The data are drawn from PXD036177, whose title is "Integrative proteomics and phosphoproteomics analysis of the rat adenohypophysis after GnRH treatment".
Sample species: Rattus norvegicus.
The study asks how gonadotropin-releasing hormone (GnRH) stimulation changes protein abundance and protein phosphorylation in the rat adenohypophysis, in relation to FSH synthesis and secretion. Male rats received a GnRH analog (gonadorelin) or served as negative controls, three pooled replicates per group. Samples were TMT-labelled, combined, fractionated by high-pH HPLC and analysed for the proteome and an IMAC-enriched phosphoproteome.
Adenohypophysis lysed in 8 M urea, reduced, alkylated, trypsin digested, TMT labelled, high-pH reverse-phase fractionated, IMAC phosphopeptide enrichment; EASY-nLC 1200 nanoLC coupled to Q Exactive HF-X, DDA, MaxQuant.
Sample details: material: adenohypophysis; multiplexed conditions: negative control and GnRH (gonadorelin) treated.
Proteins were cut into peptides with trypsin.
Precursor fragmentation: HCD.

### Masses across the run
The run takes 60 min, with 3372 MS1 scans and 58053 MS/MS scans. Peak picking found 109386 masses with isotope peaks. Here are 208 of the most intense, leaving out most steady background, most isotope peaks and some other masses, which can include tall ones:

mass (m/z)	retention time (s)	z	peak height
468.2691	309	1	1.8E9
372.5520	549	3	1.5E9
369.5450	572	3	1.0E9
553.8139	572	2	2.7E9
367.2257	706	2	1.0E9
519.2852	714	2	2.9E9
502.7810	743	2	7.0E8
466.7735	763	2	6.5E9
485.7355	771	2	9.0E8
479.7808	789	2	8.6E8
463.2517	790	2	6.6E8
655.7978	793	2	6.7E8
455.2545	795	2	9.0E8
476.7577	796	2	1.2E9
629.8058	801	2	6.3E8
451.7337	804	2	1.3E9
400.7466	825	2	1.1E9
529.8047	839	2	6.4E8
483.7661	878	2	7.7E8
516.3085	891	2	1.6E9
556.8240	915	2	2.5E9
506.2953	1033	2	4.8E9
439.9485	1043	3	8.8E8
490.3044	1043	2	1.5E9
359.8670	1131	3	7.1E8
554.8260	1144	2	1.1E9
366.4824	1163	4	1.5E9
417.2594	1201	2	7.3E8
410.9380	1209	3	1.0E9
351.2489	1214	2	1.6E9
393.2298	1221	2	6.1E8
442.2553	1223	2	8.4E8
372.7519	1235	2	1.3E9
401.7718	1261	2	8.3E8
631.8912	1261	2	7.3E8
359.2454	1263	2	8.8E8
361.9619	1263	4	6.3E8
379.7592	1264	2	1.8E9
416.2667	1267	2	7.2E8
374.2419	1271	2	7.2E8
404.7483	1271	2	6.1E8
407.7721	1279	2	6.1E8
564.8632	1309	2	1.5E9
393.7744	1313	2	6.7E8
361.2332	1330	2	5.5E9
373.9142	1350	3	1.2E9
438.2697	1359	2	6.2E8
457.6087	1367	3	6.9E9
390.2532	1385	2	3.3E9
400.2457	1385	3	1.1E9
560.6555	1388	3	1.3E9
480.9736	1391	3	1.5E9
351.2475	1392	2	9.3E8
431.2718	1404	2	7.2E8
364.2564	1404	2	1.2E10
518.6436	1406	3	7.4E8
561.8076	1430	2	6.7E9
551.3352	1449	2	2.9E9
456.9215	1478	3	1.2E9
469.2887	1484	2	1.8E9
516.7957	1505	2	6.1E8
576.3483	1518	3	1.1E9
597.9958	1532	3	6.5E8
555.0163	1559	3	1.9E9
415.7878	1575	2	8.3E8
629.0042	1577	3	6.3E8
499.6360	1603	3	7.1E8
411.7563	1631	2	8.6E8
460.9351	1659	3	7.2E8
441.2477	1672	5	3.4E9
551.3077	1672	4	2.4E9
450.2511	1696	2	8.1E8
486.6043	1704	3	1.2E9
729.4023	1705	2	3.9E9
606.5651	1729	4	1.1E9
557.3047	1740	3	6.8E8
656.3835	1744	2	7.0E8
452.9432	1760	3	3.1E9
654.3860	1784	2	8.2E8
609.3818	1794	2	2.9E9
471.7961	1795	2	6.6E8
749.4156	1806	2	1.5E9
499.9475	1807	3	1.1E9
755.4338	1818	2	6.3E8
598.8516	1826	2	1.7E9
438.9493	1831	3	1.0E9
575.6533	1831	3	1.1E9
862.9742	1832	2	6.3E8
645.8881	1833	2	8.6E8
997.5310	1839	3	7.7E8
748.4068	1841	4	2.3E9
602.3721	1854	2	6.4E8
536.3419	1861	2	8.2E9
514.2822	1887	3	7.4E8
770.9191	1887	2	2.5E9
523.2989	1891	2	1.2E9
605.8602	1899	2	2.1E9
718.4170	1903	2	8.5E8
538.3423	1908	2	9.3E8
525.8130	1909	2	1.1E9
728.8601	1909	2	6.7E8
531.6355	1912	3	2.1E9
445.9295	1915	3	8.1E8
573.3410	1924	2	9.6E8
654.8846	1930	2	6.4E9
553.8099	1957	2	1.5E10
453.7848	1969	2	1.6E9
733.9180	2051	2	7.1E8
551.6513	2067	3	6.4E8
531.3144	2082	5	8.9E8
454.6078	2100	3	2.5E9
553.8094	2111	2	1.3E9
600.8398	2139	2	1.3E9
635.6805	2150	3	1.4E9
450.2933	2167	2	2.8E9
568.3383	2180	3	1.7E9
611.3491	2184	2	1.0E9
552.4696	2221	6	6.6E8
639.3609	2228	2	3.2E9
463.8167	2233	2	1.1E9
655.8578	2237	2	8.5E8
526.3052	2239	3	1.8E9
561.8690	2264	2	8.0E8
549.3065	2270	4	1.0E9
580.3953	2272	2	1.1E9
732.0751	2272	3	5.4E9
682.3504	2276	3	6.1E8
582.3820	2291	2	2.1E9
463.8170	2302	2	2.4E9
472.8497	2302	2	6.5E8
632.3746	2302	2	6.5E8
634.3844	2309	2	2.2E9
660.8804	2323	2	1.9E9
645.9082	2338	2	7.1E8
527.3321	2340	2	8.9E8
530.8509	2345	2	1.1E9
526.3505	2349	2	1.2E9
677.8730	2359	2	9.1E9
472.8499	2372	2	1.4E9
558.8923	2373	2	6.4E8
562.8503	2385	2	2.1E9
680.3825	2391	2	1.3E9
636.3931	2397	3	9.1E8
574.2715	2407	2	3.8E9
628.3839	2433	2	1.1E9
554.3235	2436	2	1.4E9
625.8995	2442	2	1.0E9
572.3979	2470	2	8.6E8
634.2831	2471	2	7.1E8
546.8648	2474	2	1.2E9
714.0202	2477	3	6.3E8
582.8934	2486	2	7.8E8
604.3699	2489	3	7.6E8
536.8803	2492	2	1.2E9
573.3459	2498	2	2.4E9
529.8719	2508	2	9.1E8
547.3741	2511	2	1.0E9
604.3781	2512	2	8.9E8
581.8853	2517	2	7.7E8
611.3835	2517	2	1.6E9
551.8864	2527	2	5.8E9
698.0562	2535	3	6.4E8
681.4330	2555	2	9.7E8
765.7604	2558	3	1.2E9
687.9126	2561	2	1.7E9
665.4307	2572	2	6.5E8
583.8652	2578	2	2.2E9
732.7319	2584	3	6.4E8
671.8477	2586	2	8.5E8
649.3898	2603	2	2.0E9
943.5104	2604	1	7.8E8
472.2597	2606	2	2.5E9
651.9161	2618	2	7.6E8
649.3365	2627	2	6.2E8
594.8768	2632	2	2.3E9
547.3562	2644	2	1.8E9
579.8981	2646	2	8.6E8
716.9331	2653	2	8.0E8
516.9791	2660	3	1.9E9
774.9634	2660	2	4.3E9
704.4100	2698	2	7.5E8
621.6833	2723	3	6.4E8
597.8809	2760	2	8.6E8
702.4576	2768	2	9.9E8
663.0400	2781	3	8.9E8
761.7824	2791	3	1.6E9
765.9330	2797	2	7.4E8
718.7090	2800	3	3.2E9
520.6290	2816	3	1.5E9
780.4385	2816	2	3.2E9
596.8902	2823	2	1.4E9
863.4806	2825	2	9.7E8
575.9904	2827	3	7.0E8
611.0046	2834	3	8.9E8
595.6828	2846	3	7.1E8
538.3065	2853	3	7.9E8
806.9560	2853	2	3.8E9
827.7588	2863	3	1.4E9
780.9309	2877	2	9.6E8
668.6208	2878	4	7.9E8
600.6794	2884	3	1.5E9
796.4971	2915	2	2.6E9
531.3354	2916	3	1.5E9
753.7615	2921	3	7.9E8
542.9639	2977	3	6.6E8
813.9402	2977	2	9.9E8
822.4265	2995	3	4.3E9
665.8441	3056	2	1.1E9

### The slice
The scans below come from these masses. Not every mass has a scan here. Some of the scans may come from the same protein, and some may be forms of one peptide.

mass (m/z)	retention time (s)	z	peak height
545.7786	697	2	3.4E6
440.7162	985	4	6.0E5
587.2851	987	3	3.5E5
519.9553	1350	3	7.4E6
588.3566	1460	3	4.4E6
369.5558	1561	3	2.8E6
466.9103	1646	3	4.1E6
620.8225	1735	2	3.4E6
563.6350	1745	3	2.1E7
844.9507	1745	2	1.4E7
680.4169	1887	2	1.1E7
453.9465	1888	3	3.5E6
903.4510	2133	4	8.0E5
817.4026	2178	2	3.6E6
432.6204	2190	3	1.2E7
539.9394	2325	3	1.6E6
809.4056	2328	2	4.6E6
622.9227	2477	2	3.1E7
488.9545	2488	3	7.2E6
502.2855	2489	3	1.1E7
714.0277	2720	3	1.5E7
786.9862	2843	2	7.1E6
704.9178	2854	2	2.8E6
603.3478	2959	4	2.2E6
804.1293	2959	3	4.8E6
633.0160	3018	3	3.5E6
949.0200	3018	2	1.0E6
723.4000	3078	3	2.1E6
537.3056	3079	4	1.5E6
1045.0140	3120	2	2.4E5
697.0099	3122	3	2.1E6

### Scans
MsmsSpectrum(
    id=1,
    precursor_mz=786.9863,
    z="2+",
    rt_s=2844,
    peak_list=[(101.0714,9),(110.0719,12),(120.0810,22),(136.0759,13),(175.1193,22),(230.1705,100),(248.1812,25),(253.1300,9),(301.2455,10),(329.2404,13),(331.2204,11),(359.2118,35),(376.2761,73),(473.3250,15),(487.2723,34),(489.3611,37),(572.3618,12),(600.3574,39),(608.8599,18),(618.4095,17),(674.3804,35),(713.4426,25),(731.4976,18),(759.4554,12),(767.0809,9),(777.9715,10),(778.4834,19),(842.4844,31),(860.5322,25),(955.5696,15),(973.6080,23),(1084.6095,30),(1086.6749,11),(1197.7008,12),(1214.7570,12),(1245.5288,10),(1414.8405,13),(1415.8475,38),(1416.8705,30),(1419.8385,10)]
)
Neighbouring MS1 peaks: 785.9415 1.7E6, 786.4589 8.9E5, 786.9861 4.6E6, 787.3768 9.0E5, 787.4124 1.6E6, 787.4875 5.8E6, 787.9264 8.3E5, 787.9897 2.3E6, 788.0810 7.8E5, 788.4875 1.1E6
Assignments: imm. Q (101.0714), tag ion (230.1705), a1 (331.2204), b1 (359.2118), y1 (376.2761), b2 (487.2723), y2 (489.3611), a3 (572.3618), b3 (600.3574), y3 (618.4095), b4 (713.4426), y4 (731.4976), precursor-H2O(2+) (777.9715), b5 (842.4844), y5 (860.5322), b6 (955.5696), y6 (973.6080), b7 (1084.6095), b8 (1197.7008), y8 (1214.7570)
First choice: (+229.16)-EQIIELELK(+229.16) (99%)
From: Stalled ribosome sensor GCN1 (Gcn1, F1LRI5)

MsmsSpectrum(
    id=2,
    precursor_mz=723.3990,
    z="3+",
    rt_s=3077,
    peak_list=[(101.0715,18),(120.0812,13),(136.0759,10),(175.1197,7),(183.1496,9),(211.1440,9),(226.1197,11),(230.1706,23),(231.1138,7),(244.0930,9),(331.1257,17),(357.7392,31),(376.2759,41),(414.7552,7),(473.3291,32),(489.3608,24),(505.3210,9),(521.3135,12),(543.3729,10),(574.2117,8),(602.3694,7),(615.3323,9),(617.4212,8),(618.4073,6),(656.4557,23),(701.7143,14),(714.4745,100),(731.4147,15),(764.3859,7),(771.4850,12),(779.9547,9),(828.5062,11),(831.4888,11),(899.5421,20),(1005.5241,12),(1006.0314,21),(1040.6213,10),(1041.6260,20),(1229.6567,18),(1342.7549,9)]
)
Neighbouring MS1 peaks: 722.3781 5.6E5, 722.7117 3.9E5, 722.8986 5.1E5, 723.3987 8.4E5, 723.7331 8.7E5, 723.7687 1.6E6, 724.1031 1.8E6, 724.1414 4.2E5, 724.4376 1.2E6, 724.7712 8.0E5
Assignments: imm. Q (101.0715), tag ion (230.1706), y1 (376.2759), y2 (505.3210)
First choice: (+229.16)-SGAAQGLAEVMAGLGVEK(+229.16) plus a sodium ion in place of a proton (+21.982 Da), site not determined (40%); alternatively (+229.16)-M(+15.99)ANLEESFPRGGTRK(+229.16) at M+1 (15%)
The fragments do not clearly separate these candidates.
From: Stalled ribosome sensor GCN1 (Gcn1, F1LRI5), if the peptide is right

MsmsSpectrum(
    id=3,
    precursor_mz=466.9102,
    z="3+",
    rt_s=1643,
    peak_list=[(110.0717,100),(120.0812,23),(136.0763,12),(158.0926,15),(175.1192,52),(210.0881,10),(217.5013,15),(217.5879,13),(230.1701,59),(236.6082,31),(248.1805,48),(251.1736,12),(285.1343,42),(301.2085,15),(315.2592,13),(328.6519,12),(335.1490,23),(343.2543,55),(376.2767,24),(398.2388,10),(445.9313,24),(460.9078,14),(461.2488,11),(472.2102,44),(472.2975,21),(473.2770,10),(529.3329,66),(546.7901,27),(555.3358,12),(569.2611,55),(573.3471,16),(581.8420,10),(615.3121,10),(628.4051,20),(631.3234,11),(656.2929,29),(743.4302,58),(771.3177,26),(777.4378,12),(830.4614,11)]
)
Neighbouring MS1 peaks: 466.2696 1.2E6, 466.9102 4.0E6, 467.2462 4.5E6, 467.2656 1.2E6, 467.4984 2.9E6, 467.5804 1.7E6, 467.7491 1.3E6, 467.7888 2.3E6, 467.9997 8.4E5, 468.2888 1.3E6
Assignments: imm. H (110.0717), y1-NH3 (158.0926), y1 (175.1192), tag ion (230.1701), y3(2+) (236.6082), y4(2+) (285.1343), a1 (315.2592), y5(2+) (328.6519), y2 (335.1490), b1 (343.2543), precursor-H2O(3+) (460.9078), y3 (472.2102), b2 (529.3329), y4 (569.2611), b3 (628.4051), y5 (656.2929), b4 (743.4302), y6 (771.3177), b5 (830.4614)
First choice: (+229.16)-IWVDSPHC(+57.02)R (99%)
From: Integrator complex subunit 1 (Ints1, F1M8D7)

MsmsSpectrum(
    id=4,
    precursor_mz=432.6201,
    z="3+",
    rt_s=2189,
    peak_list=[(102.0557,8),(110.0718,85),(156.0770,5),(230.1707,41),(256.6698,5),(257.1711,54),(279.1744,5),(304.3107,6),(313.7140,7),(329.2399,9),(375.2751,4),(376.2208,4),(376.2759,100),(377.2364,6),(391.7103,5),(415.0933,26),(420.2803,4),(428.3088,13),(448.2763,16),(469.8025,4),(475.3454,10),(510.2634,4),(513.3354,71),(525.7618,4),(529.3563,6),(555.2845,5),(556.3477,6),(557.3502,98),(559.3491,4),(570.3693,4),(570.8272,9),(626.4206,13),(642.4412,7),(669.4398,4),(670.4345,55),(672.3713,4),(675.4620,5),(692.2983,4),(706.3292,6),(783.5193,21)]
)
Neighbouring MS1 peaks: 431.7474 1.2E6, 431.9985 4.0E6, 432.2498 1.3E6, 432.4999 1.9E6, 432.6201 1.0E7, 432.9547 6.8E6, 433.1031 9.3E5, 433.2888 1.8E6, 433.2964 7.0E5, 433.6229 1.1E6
Assignments: imm. E (102.0557), imm. H (110.0718), tag ion (230.1707), y2(2+) (257.1711), y3(2+) (313.7140), b1 (329.2399), y1 (376.2759), b2 (428.3088), y2 (513.3354), a3 (529.3563), b3 (557.3502), y3 (626.4206), a4 (642.4412), b4 (670.4345), b5 (783.5193)
First choice: (+229.16)-VVELLHK(+229.16) (55%); alternatively (+229.16)-VVEILHK(+229.16) (40%)
The I/L forms fit the peaks equally well.
From: Ankyrin 1 (Ank1, A0A8I5ZJ94)

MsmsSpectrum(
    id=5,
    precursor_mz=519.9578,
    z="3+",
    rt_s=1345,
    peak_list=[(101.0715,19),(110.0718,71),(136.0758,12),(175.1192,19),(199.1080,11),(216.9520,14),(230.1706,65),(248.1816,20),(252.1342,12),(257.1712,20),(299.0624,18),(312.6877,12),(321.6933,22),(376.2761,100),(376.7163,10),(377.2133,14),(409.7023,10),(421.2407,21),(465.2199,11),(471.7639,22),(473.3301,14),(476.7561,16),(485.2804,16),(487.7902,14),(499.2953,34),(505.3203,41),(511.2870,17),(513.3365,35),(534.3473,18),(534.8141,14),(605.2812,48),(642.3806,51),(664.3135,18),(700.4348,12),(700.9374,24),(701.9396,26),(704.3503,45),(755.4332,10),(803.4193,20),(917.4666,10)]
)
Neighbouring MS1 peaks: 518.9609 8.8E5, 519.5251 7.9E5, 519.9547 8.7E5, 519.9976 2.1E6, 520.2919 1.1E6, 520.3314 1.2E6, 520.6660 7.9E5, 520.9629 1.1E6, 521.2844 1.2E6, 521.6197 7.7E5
Assignments: imm. Q (101.0715), imm. H (110.0718), tag ion (230.1706), y2(2+) (257.1712), y3-NH3(2+) (312.6877), y1 (376.2761), y2 (513.3365), b3 (605.2812), b4 (704.3503), y4 (755.4332), b5 (803.4193), b6 (917.4666)
First choice: (+229.16)-EMDVVNQHK(+229.16) (90%)
From: Stalled ribosome sensor GCN1 (Gcn1, F1LRI5)

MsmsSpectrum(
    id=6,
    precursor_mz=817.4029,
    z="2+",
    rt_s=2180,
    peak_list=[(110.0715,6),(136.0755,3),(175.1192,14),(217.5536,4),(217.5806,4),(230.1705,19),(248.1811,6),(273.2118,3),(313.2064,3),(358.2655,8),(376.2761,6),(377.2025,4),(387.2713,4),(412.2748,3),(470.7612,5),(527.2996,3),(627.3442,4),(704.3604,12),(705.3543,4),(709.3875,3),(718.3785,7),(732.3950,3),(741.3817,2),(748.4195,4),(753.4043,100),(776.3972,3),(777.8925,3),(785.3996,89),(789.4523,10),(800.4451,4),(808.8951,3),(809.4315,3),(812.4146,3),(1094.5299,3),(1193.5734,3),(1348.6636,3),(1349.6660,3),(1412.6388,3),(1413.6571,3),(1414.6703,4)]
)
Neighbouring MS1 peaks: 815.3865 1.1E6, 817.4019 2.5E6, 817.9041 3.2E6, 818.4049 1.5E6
Assignments: imm. Y (136.0755), y1 (175.1192), tag ion (230.1705), b1 (377.2025), y3 (387.2713), b2-CH4SO (412.2748), precursor-CH4SO(2+) (785.3996), precursor-NH3(2+) (808.8951), y10-CH4SO (1094.5299)
First choice: (+229.16)-M(+15.99)VSGM(+15.99)YMGELVR (50%); alternatively (+229.16)-M(+15.99)VSGMYM(+15.99)GELVR (35%)
The fragments leave the site open.
From: Hexokinase-1 (Hk1, P05708)

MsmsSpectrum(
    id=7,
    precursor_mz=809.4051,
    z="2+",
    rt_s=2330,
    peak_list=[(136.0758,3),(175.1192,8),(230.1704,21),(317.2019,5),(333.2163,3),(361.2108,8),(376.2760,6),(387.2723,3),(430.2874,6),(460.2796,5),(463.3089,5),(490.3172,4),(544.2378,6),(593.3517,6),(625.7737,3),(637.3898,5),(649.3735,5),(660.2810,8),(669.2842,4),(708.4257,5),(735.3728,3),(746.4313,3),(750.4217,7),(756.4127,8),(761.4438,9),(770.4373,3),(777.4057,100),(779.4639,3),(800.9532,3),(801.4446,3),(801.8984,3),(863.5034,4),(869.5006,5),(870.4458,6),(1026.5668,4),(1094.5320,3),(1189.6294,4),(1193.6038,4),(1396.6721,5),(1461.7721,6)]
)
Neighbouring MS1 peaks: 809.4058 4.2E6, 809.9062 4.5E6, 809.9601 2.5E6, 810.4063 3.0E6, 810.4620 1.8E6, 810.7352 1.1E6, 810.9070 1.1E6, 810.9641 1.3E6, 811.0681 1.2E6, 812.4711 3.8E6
Assignments: imm. Y (136.0758), y1 (175.1192), tag ion (230.1704), a1 (333.2163), b1 (361.2108), y3 (387.2723), b2 (460.2796), b5 (735.3728), precursor-CH4SO(2+) (777.4057), y10-CH4SO (1094.5320), y11-CH4SO (1193.6038)
First choice: (+229.16)-MVSGMYM(+15.99)GELVR (85%)
From: Hexokinase-1 (Hk1, P05708)

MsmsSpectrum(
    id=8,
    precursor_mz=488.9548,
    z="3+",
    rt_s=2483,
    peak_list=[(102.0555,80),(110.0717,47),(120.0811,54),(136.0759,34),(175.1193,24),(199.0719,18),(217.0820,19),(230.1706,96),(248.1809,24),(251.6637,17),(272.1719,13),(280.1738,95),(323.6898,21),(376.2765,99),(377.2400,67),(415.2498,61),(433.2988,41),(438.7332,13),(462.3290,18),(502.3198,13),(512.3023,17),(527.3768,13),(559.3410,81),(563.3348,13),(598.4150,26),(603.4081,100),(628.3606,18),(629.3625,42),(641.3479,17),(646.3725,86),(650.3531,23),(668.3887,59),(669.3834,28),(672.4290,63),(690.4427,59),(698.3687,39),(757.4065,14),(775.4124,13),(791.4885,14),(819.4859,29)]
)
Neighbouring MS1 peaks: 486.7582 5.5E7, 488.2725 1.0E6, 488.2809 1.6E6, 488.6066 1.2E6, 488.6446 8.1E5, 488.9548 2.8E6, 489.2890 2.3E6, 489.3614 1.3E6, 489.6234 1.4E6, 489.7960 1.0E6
Assignments: imm. E (102.0555), imm. F (120.0811), int. SE-H2O (199.0719), int. SE (217.0820), tag ion (230.1706), y3(2+) (251.6637), y4(2+) (280.1738), y5(2+) (323.6898), y1 (376.2765), b1 (377.2400), y2 (433.2988), a2 (462.3290), y3 (502.3198), y4 (559.3410), b3 (603.4081), y5-H2O (628.3606), y5 (646.3725), b4-H2O (672.4290), b4 (690.4427), y6-H2O (757.4065), y6 (775.4124), a5 (791.4885), b5 (819.4859)
First choice: (+229.16)-FLLSESGS(-18.01)GK(+229.16) (90%)
From: a variant or close relative of Hexokinase-1 (Hk1, P05708)

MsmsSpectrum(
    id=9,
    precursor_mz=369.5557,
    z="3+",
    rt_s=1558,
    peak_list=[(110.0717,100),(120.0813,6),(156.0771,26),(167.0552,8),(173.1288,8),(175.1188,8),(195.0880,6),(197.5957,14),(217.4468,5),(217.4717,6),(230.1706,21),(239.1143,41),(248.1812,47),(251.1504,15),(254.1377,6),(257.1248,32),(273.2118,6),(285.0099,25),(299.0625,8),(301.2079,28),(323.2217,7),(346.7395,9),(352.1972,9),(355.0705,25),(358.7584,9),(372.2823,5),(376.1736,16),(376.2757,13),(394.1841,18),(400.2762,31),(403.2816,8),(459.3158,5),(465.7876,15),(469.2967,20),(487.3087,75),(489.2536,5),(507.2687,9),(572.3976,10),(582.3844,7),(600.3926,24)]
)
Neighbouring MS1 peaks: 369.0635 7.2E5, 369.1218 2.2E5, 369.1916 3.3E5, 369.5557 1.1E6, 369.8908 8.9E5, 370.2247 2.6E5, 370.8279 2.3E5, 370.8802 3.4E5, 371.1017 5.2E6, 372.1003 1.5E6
Assignments: imm. H (110.0717), y1 (156.0771), y3(2+) (197.5957), tag ion (230.1706), y2-H2O (239.1143), int. LH (251.1504), y4(2+) (254.1377), y2 (257.1248), a1 (273.2118), b1 (301.2079), int. LHT (352.1972), a2 (372.2823), y3-H2O (376.1736), y3 (394.1841), b2 (400.2762), a3 (459.3158), b3-H2O (469.2967), b3 (487.3087), y4-H2O (489.2536), y4 (507.2687), a4 (572.3976), b4-H2O (582.3844), b4 (600.3926)
First choice: (+229.16)-AVSLLHTH (99%)
From: Stalled ribosome sensor GCN1 (Gcn1, F1LRI5)

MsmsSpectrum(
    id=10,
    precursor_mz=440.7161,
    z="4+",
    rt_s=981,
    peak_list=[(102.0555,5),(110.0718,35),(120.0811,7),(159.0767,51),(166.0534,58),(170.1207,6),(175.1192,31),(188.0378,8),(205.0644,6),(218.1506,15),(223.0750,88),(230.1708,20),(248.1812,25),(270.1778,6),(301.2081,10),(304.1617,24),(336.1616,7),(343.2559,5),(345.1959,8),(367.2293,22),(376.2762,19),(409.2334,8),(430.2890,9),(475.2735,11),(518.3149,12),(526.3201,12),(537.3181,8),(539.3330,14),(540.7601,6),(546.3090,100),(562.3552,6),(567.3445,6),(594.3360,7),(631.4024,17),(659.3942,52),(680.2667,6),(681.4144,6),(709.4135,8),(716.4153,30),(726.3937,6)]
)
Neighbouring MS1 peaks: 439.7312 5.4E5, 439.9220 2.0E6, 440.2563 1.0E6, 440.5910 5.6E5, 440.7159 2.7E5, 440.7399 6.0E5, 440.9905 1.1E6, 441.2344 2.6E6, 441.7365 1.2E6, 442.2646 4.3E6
Assignments: imm. E (102.0555), imm. H (110.0718), imm. F (120.0811), y1 (175.1192), tag ion (230.1708), b1 (367.2293), y5 (680.2667), b5 (709.4135)
First choice: (+229.16)-HLGATSFHDC(+57.02)ETR (90%)
From: Signal peptide, CUB and EGF-like domain-containing protein 2 (Scube2, D4AC02)

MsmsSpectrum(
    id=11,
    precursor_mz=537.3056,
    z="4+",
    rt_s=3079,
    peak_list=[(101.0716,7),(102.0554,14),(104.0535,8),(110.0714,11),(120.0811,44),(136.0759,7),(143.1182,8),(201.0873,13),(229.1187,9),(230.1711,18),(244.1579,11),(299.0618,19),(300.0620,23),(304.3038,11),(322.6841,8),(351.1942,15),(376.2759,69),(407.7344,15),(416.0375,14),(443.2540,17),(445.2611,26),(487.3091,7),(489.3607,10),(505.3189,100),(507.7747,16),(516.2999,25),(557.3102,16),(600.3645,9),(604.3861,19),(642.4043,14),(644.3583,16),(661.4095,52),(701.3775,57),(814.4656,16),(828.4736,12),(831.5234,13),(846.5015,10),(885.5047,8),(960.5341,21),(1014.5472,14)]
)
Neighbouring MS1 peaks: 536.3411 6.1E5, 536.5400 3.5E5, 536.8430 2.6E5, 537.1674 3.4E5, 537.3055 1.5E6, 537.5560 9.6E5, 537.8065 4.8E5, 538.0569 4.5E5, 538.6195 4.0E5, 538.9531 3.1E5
Assignments: imm. Q (101.0716), imm. E (102.0554), imm. M (104.0535), int. AE (201.0873), int. EV (229.1187), tag ion (230.1711), y2-H2O(2+) (244.1579), y1 (376.2759), b3 (445.2611), y2-H2O (487.3091), y2 (505.3189), b4 (516.2999), y3 (604.3861), b5 (644.3583), y4 (661.4095), b6 (701.3775), b7 (814.4656), y6 (831.5234), b8 (885.5047), b9 (1014.5472)
First choice: (+229.16)-SGAAQGLAEVMAGLGVEK(+229.16) (99%)
From: Stalled ribosome sensor GCN1 (Gcn1, F1LRI5)

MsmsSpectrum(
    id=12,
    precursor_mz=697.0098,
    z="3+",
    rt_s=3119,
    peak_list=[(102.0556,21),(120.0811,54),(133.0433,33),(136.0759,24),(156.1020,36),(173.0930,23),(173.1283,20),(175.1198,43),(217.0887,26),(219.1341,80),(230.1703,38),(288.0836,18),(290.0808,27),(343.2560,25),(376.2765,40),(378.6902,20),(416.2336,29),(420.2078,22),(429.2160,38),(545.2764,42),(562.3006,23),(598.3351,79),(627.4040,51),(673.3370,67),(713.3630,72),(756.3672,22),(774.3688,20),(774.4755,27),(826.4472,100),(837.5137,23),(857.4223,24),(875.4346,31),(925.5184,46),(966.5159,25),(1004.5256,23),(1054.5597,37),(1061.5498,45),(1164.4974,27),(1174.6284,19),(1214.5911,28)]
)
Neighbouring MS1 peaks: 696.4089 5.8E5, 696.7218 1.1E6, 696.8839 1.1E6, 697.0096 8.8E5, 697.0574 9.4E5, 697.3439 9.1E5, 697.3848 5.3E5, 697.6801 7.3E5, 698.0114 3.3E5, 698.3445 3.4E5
Assignments: imm. E (102.0556), imm. F (120.0811), imm. C(cam) (133.0433), imm. Y (136.0759), y1 (175.1198), tag ion (230.1703), int. C(+57.02)E (290.0808), b2 (416.2336), b3 (545.2764), y4 (598.3351), b4 (673.3370), y5 (713.3630), b5-H2O (756.3672), y6 (826.4472), b6-H2O (857.4223), b6 (875.4346), y7 (925.5184), y8 (1054.5597), b8 (1164.4974), y9 (1214.5911)
First choice: (+229.16)-ADEQTTC(+57.02)EVLDYFLR (99%)
From: Integrator complex subunit 1 (Ints1, F1M8D7)

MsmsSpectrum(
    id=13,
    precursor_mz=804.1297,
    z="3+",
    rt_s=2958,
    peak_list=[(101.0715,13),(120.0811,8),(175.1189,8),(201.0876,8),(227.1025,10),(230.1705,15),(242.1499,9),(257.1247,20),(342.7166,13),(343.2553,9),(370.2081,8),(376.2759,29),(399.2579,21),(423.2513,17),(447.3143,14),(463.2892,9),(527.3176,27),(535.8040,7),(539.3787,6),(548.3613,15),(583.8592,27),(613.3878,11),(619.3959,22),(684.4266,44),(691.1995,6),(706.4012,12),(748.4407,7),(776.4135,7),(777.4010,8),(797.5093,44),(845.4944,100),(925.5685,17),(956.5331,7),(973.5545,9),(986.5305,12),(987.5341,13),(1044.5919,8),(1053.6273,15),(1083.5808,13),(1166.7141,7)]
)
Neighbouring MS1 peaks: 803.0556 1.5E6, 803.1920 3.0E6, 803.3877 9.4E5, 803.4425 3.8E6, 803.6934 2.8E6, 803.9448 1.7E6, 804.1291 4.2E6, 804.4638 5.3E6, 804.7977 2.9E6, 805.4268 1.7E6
Assignments: imm. Q (101.0715), int. AE (201.0876), int. PE (227.1025), tag ion (230.1705), int. LQ (242.1499), int. QQ (257.1247), int. IQQ (370.2081), y1 (376.2759), y6(2+) (423.2513), y2 (447.3143), y3 (548.3613), b4 (613.3878), y4 (619.3959), b5 (684.4266), y5 (748.4407), b6 (797.5093), y6 (845.4944), b7 (925.5685), y7-NH3 (956.5331), y7 (973.5545), y8 (1044.5919), b8 (1053.6273), b9 (1166.7141)
First choice: (+229.16)-ALQAAIQQLAEAQPEATAK(+229.16) (98%)
From: Stalled ribosome sensor GCN1 (Gcn1, F1LRI5)

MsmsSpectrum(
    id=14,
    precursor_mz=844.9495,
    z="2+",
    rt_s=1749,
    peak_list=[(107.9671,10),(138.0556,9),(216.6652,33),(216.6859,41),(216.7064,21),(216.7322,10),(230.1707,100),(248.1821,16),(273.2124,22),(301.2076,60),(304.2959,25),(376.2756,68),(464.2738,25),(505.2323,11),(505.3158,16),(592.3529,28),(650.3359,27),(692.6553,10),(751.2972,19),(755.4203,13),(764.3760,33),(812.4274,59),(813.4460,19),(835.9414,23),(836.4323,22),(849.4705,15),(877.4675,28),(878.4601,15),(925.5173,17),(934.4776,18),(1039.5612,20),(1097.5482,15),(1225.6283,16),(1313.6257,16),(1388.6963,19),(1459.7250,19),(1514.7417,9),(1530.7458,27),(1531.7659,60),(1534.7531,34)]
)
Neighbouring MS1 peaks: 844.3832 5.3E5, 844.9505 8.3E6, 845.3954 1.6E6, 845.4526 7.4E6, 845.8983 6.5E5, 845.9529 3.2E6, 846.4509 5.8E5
Assignments: tag ion (230.1707), a1 (273.2124), b1 (301.2076), y1 (376.2756), b2 (464.2738), y2 (505.3158), y3 (592.3529), b4 (650.3359), y4 (755.4203), b5 (764.3760), y5 (812.4274), precursor-H2O(2+) (835.9414), precursor-NH3(2+) (836.4323), a6 (849.4705), b6 (877.4675), y6 (925.5173), b7 (934.4776), y7 (1039.5612), b8 (1097.5482), y9 (1225.6283), b10 (1313.6257), y10 (1388.6963)
First choice: (+229.16)-AYGENIGYSEK(+229.16) (99%)
From: Sodium/potassium-transporting ATPase subunit beta-1 (Atp1b1, P07340)

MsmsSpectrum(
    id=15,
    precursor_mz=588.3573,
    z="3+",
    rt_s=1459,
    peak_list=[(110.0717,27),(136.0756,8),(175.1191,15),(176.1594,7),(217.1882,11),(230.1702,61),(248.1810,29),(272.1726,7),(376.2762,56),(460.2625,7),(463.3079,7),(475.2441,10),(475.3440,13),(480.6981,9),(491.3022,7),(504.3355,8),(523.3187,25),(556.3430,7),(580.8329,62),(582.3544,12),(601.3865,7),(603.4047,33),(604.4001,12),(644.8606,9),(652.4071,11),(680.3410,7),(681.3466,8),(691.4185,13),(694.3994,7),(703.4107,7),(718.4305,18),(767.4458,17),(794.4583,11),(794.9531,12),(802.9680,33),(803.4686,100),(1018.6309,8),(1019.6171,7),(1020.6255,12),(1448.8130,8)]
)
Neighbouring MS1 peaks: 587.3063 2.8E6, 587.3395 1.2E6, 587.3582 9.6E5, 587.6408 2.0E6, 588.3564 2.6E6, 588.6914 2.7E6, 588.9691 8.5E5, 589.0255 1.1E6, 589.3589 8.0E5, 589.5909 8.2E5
Assignments: tag ion (230.1702), y1 (376.2762), b2 (460.2625), y2 (475.3440), b5(2+) (523.3187), b6(2+) (580.8329), precursor-H2O(3+) (582.3544), y3 (603.4047), b7(2+) (644.8606), y7(2+) (652.4071), b8(2+) (694.3994), y4 (718.4305)
First choice: (+229.16)-TELK(+229.16)DDQVK(+229.16) (99%)
From: Hexokinase-1 (Hk1, P05708)

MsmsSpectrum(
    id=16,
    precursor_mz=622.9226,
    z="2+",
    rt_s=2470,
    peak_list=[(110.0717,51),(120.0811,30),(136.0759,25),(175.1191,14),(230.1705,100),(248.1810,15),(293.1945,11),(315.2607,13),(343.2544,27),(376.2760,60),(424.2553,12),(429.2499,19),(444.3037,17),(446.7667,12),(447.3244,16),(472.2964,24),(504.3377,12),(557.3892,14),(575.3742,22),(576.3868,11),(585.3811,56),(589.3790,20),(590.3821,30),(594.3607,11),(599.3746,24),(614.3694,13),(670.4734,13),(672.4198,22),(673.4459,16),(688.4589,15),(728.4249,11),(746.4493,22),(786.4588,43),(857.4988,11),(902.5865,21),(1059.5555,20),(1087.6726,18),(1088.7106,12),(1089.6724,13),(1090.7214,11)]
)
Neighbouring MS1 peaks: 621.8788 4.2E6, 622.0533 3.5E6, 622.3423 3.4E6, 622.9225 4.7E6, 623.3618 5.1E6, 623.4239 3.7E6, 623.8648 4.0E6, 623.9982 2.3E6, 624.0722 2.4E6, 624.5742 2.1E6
Assignments: tag ion (230.1705), a1 (315.2607), b1 (343.2544), y1 (376.2760), b2 (444.3037), y2 (504.3377), b3 (557.3892), y3 (575.3742), b4 (670.4734), y4 (688.4589), y6 (902.5865)
First choice: (+229.16)-LTIIAQK(+229.16) (99%)
From: Stalled ribosome sensor GCN1 (Gcn1, F1LRI5)

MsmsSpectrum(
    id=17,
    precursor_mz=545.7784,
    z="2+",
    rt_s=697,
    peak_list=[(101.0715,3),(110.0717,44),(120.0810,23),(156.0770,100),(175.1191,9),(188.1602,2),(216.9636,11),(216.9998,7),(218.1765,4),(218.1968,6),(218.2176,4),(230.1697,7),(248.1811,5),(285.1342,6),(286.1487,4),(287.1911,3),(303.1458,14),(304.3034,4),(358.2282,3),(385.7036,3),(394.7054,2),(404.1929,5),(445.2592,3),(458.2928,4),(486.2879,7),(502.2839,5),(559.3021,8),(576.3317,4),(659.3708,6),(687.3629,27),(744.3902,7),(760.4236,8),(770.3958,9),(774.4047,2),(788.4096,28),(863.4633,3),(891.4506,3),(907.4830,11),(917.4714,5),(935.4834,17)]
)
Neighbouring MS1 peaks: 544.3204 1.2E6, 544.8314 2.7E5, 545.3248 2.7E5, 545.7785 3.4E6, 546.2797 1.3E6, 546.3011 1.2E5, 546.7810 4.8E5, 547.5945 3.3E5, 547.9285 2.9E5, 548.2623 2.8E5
Assignments: imm. Q (101.0715), imm. H (110.0717), imm. F (120.0810), y1 (156.0770), tag ion (230.1697), y2-H2O (285.1342), b1 (287.1911), y2 (303.1458), b2 (358.2282), y3 (404.1929), b3 (445.2592), b4 (502.2839), b5 (559.3021), a6 (659.3708), b6 (687.3629), b7-H2O (770.3958), b7 (788.4096), a8 (907.4830), b8-H2O (917.4714), b8 (935.4834)
First choice: (+229.16)-GASGGQTFH (99%)
From: Integrator complex subunit 1 (Ints1, F1M8D7)

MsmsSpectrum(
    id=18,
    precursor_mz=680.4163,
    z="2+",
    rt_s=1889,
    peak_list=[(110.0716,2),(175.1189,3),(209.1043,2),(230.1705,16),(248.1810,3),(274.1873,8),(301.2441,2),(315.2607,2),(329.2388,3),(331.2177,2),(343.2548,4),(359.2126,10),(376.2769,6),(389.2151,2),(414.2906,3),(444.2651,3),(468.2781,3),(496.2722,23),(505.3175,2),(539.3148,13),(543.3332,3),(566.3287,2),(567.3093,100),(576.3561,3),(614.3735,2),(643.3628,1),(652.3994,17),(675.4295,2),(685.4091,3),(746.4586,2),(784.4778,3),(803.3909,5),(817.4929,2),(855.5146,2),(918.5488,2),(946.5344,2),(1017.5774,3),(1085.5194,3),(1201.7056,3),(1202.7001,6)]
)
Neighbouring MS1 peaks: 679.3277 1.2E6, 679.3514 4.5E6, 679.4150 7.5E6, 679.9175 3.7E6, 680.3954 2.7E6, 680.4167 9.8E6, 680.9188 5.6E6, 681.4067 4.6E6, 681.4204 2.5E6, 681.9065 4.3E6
Assignments: tag ion (230.1705), a1 (315.2607), b1 (343.2548), y1 (376.2769), b2 (414.2906), y2 (505.3175), b3 (543.3332), y3 (576.3561), b4 (614.3735), y4 (675.4295), b5 (685.4091), y5 (746.4586), b6 (784.4778), y6 (817.4929), b7 (855.5146), y7 (946.5344), y8 (1017.5774)
First choice: (+229.16)-LAEAAVAEK(+229.16) (99%)
From: Integrator complex subunit 1 (Ints1, F1M8D7)

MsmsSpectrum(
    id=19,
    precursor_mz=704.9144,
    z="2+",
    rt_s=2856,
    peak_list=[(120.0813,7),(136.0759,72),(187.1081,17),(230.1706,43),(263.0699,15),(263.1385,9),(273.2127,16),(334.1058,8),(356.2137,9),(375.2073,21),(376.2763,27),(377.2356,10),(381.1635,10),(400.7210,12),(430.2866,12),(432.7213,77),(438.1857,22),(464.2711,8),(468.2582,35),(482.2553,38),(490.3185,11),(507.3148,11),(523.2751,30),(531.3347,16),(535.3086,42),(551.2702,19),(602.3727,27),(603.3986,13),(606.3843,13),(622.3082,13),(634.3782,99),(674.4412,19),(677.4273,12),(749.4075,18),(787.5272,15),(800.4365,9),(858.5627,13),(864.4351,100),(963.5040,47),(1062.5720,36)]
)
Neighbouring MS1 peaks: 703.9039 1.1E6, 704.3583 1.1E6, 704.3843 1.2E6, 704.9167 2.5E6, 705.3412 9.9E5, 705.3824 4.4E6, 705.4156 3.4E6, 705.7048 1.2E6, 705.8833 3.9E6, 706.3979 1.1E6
Assignments: tag ion (230.1706), y1 (376.2763), b1 (381.1635), b2 (438.1857), y2 (490.3185), a3 (523.2751), b3 (551.2702), y3 (603.3986), b4 (622.3082), y4 (674.4412), y5 (787.5272), y6 (858.5627)
First choice: (+229.16)-C(+47.98)GLALALNK(+229.16) (90%)
From: Stalled ribosome sensor GCN1 (Gcn1, F1LRI5)

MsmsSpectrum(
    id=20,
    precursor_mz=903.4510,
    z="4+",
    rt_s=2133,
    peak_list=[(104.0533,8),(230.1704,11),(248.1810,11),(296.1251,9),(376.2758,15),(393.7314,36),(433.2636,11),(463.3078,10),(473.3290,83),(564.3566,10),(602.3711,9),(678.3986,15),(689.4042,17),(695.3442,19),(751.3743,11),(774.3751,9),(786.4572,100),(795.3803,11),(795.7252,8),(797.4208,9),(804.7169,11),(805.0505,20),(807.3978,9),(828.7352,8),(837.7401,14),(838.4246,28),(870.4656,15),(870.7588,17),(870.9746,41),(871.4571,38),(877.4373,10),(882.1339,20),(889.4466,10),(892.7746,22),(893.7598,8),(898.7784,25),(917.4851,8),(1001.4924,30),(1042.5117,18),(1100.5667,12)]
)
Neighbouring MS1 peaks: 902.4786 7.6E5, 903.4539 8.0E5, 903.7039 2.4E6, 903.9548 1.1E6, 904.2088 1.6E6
Assignments: imm. M (104.0533), tag ion (230.1704), y1 (376.2758), y5(2+) (393.7314), b3(2+) (433.2636), y2 (473.3290), y3 (602.3711), y4 (689.4042), y5 (786.4572), b17(3+) (898.7784)
First choice: (+229.16)-YK(+229.16)DSAQK(+229.16)DDM(+15.99)IFEDC(+57.02)GSMPSEPK(+229.16) (70%); alternatively (+229.16)-YK(+229.16)DSAQK(+229.16)DDMIFEDC(+57.02)GSM(+15.99)PSEPK(+229.16) (20%)
The fragments leave the site open.
From: Sodium/potassium-transporting ATPase subunit beta-1 (Atp1b1, P07340)

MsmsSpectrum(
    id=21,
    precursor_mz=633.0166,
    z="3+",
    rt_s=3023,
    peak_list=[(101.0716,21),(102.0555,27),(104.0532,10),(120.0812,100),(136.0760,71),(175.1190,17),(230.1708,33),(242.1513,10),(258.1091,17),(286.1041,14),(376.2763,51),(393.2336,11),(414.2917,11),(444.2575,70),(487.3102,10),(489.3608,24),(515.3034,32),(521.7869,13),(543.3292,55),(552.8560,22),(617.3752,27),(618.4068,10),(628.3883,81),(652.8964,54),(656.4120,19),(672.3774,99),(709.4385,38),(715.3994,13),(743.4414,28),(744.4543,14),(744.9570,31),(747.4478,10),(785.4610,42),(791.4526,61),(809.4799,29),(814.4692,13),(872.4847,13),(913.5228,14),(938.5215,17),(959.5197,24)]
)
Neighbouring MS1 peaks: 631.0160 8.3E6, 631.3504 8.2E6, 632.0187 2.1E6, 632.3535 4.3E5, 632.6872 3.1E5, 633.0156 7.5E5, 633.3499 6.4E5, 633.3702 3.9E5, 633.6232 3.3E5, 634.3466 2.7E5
Assignments: imm. E (102.0555), imm. F (120.0812), imm. Y (136.0760), y1 (175.1190), tag ion (230.1708), y4 (444.2575), a3 (487.3102), b3 (515.3034), y5 (543.3292), b4 (628.3883), y6 (656.4120), y7 (743.4414), b5 (791.4526), y8 (872.4847), b6 (938.5215), y9 (959.5197)
First choice: (+229.16)-DAVLYFSESLVPTAR (99%)
From: Stalled ribosome sensor GCN1 (Gcn1, F1LRI5)
Probable second peptide in the scan: (+229.16)-ALEELQEALAEK(+229.16)EELK(+229.16) (4+), giving y1 (376.2763), b2 (414.2917), y2 (489.3608), y3 (618.4068), b4 (672.3774), y4 (747.4478), b5 (785.4610), b6 (913.5228)

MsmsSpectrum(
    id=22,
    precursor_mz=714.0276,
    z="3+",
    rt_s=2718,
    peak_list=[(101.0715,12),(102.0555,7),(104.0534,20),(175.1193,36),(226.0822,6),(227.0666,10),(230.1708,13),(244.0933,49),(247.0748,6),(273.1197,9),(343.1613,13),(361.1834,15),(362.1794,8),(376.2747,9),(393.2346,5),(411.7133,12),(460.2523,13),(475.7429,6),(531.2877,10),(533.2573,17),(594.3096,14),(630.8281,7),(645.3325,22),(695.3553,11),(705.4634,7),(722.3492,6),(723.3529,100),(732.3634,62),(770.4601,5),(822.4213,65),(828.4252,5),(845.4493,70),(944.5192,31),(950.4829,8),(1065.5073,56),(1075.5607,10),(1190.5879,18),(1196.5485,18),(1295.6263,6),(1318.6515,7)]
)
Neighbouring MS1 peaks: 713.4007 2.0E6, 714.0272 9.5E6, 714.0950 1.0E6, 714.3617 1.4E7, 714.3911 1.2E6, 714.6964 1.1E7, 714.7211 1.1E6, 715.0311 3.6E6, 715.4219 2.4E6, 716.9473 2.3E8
Assignments: imm. Q (101.0715), imm. E (102.0555), imm. M (104.0534), y1 (175.1193), int. NE-H2O (226.0822), tag ion (230.1708), int. NE (244.0933), int. DM (247.0748), y2-NH3 (273.1197), int. NEV (343.1613), y3 (361.1834), b1 (393.2346), y4 (460.2523), y5 (531.2877), b3 (594.3096), y6 (645.3325), a4 (695.3553), b4 (723.3529), y7 (732.3634), b5 (822.4213), y8-NH3 (828.4252), y8 (845.4493), y9 (944.5192), b6 (950.4829), b7 (1065.5073), y10 (1075.5607), y11 (1190.5879), b8 (1196.5485), b9 (1295.6263), y12 (1318.6515)
First choice: (+229.16)-YSNEVQDMVLSNAVADR (99%)
From: Stalled ribosome sensor GCN1 (Gcn1, F1LRI5)

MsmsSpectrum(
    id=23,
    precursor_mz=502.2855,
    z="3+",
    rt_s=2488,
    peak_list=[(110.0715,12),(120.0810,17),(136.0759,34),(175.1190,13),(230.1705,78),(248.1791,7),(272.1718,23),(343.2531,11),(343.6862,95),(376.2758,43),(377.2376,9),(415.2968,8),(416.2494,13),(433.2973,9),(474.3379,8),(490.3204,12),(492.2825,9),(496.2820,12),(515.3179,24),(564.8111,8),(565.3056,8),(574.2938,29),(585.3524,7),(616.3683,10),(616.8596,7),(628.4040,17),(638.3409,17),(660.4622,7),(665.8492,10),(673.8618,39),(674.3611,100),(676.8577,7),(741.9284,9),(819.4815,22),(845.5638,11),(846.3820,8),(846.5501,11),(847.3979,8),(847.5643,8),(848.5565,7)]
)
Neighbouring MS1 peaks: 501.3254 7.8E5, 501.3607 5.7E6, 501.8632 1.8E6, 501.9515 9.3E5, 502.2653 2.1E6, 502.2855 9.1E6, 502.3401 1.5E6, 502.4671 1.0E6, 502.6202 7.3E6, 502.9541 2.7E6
Assignments: no assignments
First choice: unidentified

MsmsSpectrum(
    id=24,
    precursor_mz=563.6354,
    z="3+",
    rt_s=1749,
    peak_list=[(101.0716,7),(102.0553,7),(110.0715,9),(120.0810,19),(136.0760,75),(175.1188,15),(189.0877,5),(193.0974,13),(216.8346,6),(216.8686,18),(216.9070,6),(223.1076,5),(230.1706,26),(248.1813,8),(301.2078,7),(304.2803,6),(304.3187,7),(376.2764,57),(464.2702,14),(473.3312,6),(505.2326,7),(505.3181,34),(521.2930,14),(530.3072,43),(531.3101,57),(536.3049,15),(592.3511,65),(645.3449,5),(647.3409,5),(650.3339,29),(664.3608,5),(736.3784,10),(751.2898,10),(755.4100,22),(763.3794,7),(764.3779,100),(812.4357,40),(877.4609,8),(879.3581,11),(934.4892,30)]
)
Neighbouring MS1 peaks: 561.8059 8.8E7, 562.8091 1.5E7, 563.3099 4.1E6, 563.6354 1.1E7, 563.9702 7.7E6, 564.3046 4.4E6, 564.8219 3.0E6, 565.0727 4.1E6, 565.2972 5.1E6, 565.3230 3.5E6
Same neutral mass as scan 14, in a different charge state and at about the same time. Shared peaks include that scan's b5, b6, b7, y1, y2, y3, y4 and y5.
Assignments: imm. E (102.0553), imm. Y (136.0760), tag ion (230.1706), b1 (301.2078), y1 (376.2764), b2 (464.2702), y2 (505.3181), b3 (521.2930), y3 (592.3511), b4 (650.3339), a5 (736.3784), y4 (755.4100), b5 (764.3779), y5 (812.4357), b6 (877.4609), b7 (934.4892)
First choice: (+229.16)-AYGENIGYSEK(+229.16) (99%)
From: Sodium/potassium-transporting ATPase subunit beta-1 (Atp1b1, P07340)

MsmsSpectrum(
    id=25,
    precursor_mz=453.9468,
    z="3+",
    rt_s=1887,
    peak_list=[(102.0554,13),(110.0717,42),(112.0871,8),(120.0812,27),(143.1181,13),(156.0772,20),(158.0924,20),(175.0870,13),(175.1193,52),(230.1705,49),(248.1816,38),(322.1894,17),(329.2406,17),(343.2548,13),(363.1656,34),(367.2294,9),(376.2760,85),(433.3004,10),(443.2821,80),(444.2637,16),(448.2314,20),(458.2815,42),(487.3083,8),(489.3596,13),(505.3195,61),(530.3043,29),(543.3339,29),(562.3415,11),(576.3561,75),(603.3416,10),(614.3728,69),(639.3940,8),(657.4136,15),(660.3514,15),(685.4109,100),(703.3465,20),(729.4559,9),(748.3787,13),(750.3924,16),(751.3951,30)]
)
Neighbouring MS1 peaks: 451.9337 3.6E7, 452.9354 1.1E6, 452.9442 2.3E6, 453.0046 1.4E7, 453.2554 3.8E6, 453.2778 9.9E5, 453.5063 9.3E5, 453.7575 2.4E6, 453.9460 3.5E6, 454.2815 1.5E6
The same neutral mass as scan 18, at another charge and at about the same time. The peaks in common include scan 18's b1, b3, b4, b5, y1, y2 and y3.
Assignments: imm. E (102.0554), tag ion (230.1705), b1 (343.2548), y1 (376.2760), y2-H2O (487.3083), y2 (505.3195), b3 (543.3339), y3 (576.3561), b4 (614.3728), y4-H2O (657.4136), b5 (685.4109)
First choice: (+229.16)-LAEAAVAEK(+229.16) (99%)
From: Integrator complex subunit 1 (Ints1, F1M8D7)

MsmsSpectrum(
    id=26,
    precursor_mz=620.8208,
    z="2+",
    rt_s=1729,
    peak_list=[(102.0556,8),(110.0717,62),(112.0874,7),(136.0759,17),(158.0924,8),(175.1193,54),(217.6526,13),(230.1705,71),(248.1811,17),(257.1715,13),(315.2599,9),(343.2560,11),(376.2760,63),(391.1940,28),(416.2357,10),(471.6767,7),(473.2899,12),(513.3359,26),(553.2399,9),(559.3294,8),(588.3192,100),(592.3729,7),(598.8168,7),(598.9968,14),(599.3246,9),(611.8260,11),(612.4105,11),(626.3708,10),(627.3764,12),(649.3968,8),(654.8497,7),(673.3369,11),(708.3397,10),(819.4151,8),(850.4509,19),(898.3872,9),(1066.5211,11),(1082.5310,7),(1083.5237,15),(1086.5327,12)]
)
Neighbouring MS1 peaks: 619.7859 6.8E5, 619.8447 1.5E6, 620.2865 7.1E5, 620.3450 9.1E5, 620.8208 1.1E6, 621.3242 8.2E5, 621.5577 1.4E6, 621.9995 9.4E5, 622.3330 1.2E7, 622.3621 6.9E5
Assignments: imm. R-NH3 (112.0874), y1-NH3 (158.0924), y1 (175.1193), tag ion (230.1705), a1 (315.2599), b1 (343.2560), y3 (391.1940), precursor-H2O(2+) (611.8260), b6 (850.4509), y8 (898.3872), b8 (1066.5211)
First choice: (+229.16)-LGFTSDTDR (90%)
From: Ankyrin 1 (Ank1, A0A8I5ZJ94)

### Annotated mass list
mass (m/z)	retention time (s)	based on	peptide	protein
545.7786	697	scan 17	(+229.16)-GASGGQTFH	Ints1
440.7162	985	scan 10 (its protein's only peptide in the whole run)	(+229.16)-HLGATSFHDC(+57.02)ETR	Scube2 (rests on one peptide)
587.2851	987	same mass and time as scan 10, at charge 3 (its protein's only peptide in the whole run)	(+229.16)-HLGATSFHDC(+57.02)ETR	Scube2 (rests on one peptide)
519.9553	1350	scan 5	(+229.16)-EMDVVNQHK(+229.16)	Gcn1
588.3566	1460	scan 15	(+229.16)-TELK(+229.16)DDQVK(+229.16)	Hk1
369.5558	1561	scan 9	(+229.16)-AVSLLHTH	Gcn1
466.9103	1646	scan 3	(+229.16)-IWVDSPHC(+57.02)R	Ints1
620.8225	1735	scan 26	(+229.16)-LGFTSDTDR	Ank1
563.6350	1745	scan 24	(+229.16)-AYGENIGYSEK(+229.16)	Atp1b1
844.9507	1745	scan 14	(+229.16)-AYGENIGYSEK(+229.16)	Atp1b1
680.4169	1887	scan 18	(+229.16)-LAEAAVAEK(+229.16)	Ints1
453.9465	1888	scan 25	(+229.16)-LAEAAVAEK(+229.16)	Ints1
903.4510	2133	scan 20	(+229.16)-YK(+229.16)DSAQK(+229.16)DDM(+15.99)IFEDC(+57.02)GSMPSEPK(+229.16) (site uncertain)	Atp1b1
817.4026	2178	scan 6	(+229.16)-M(+15.99)VSGM(+15.99)YMGELVR (site uncertain)	Hk1
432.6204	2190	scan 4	(+229.16)-VVELLHK(+229.16) (I or L uncertain)	Ank1
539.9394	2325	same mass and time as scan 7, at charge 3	(+229.16)-MVSGMYM(+15.99)GELVR	Hk1
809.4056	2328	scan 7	(+229.16)-MVSGMYM(+15.99)GELVR	Hk1
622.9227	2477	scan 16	(+229.16)-LTIIAQK(+229.16)	Gcn1
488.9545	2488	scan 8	(+229.16)-FLLSESGS(-18.01)GK(+229.16)	a variant or close relative of Hk1
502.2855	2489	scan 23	not assigned	-
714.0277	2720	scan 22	(+229.16)-YSNEVQDMVLSNAVADR	Gcn1
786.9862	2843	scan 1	(+229.16)-EQIIELELK(+229.16)	Gcn1
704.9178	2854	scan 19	(+229.16)-C(+47.98)GLALALNK(+229.16)	Gcn1
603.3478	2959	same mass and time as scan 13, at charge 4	(+229.16)-ALQAAIQQLAEAQPEATAK(+229.16)	Gcn1
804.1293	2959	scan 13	(+229.16)-ALQAAIQQLAEAQPEATAK(+229.16)	Gcn1
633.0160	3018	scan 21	(+229.16)-DAVLYFSESLVPTAR	Gcn1
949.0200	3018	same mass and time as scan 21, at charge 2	(+229.16)-DAVLYFSESLVPTAR	Gcn1
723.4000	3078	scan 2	(+229.16)-SGAAQGLAEVMAGLGVEK(+229.16) + a sodium ion in place of a proton (+21.982 Da) (site open) (only a guess)	Gcn1, if the peptide is right
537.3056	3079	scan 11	(+229.16)-SGAAQGLAEVMAGLGVEK(+229.16)	Gcn1
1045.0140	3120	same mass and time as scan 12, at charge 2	(+229.16)-ADEQTTC(+57.02)EVLDYFLR	Ints1
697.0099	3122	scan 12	(+229.16)-ADEQTTC(+57.02)EVLDYFLR	Ints1

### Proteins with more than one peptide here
- Scans 1, 5, 9, 11, 13, 16, 19, 21 and 22: 9 peptides of Stalled ribosome sensor GCN1 (Gcn1, F1LRI5). These scans cover residues 69-87, 212-220, 353-359, 803-811, 950-957, 1235-1243, 1714-1731, 1997-2011 and 2505-2521 of its 2671 residues. Scan 2 may belong here too.
- Scans 3, 12, 17, 18 and 25: 4 peptides of Integrator complex subunit 1 (Ints1, F1M8D7). These scans cover residues 119-127, 266-274, 992-1006 and 1326-1334 of its 2221 residues.
- Scans 4 and 26: 2 peptides of Ankyrin 1 (Ank1, A0A8I5ZJ94). These scans cover residues 94-100 and 1435-1443 of its 1908 residues.
- Scans 6, 7, 8 and 15: 3 peptides of Hexokinase-1 (Hk1, P05708) or of its close relatives.
- Scans 14, 20 and 24: 2 peptides of Sodium/potassium-transporting ATPase subunit beta-1 (Atp1b1, P07340). These scans cover residues 112-134 and 279-289 of its 304 residues.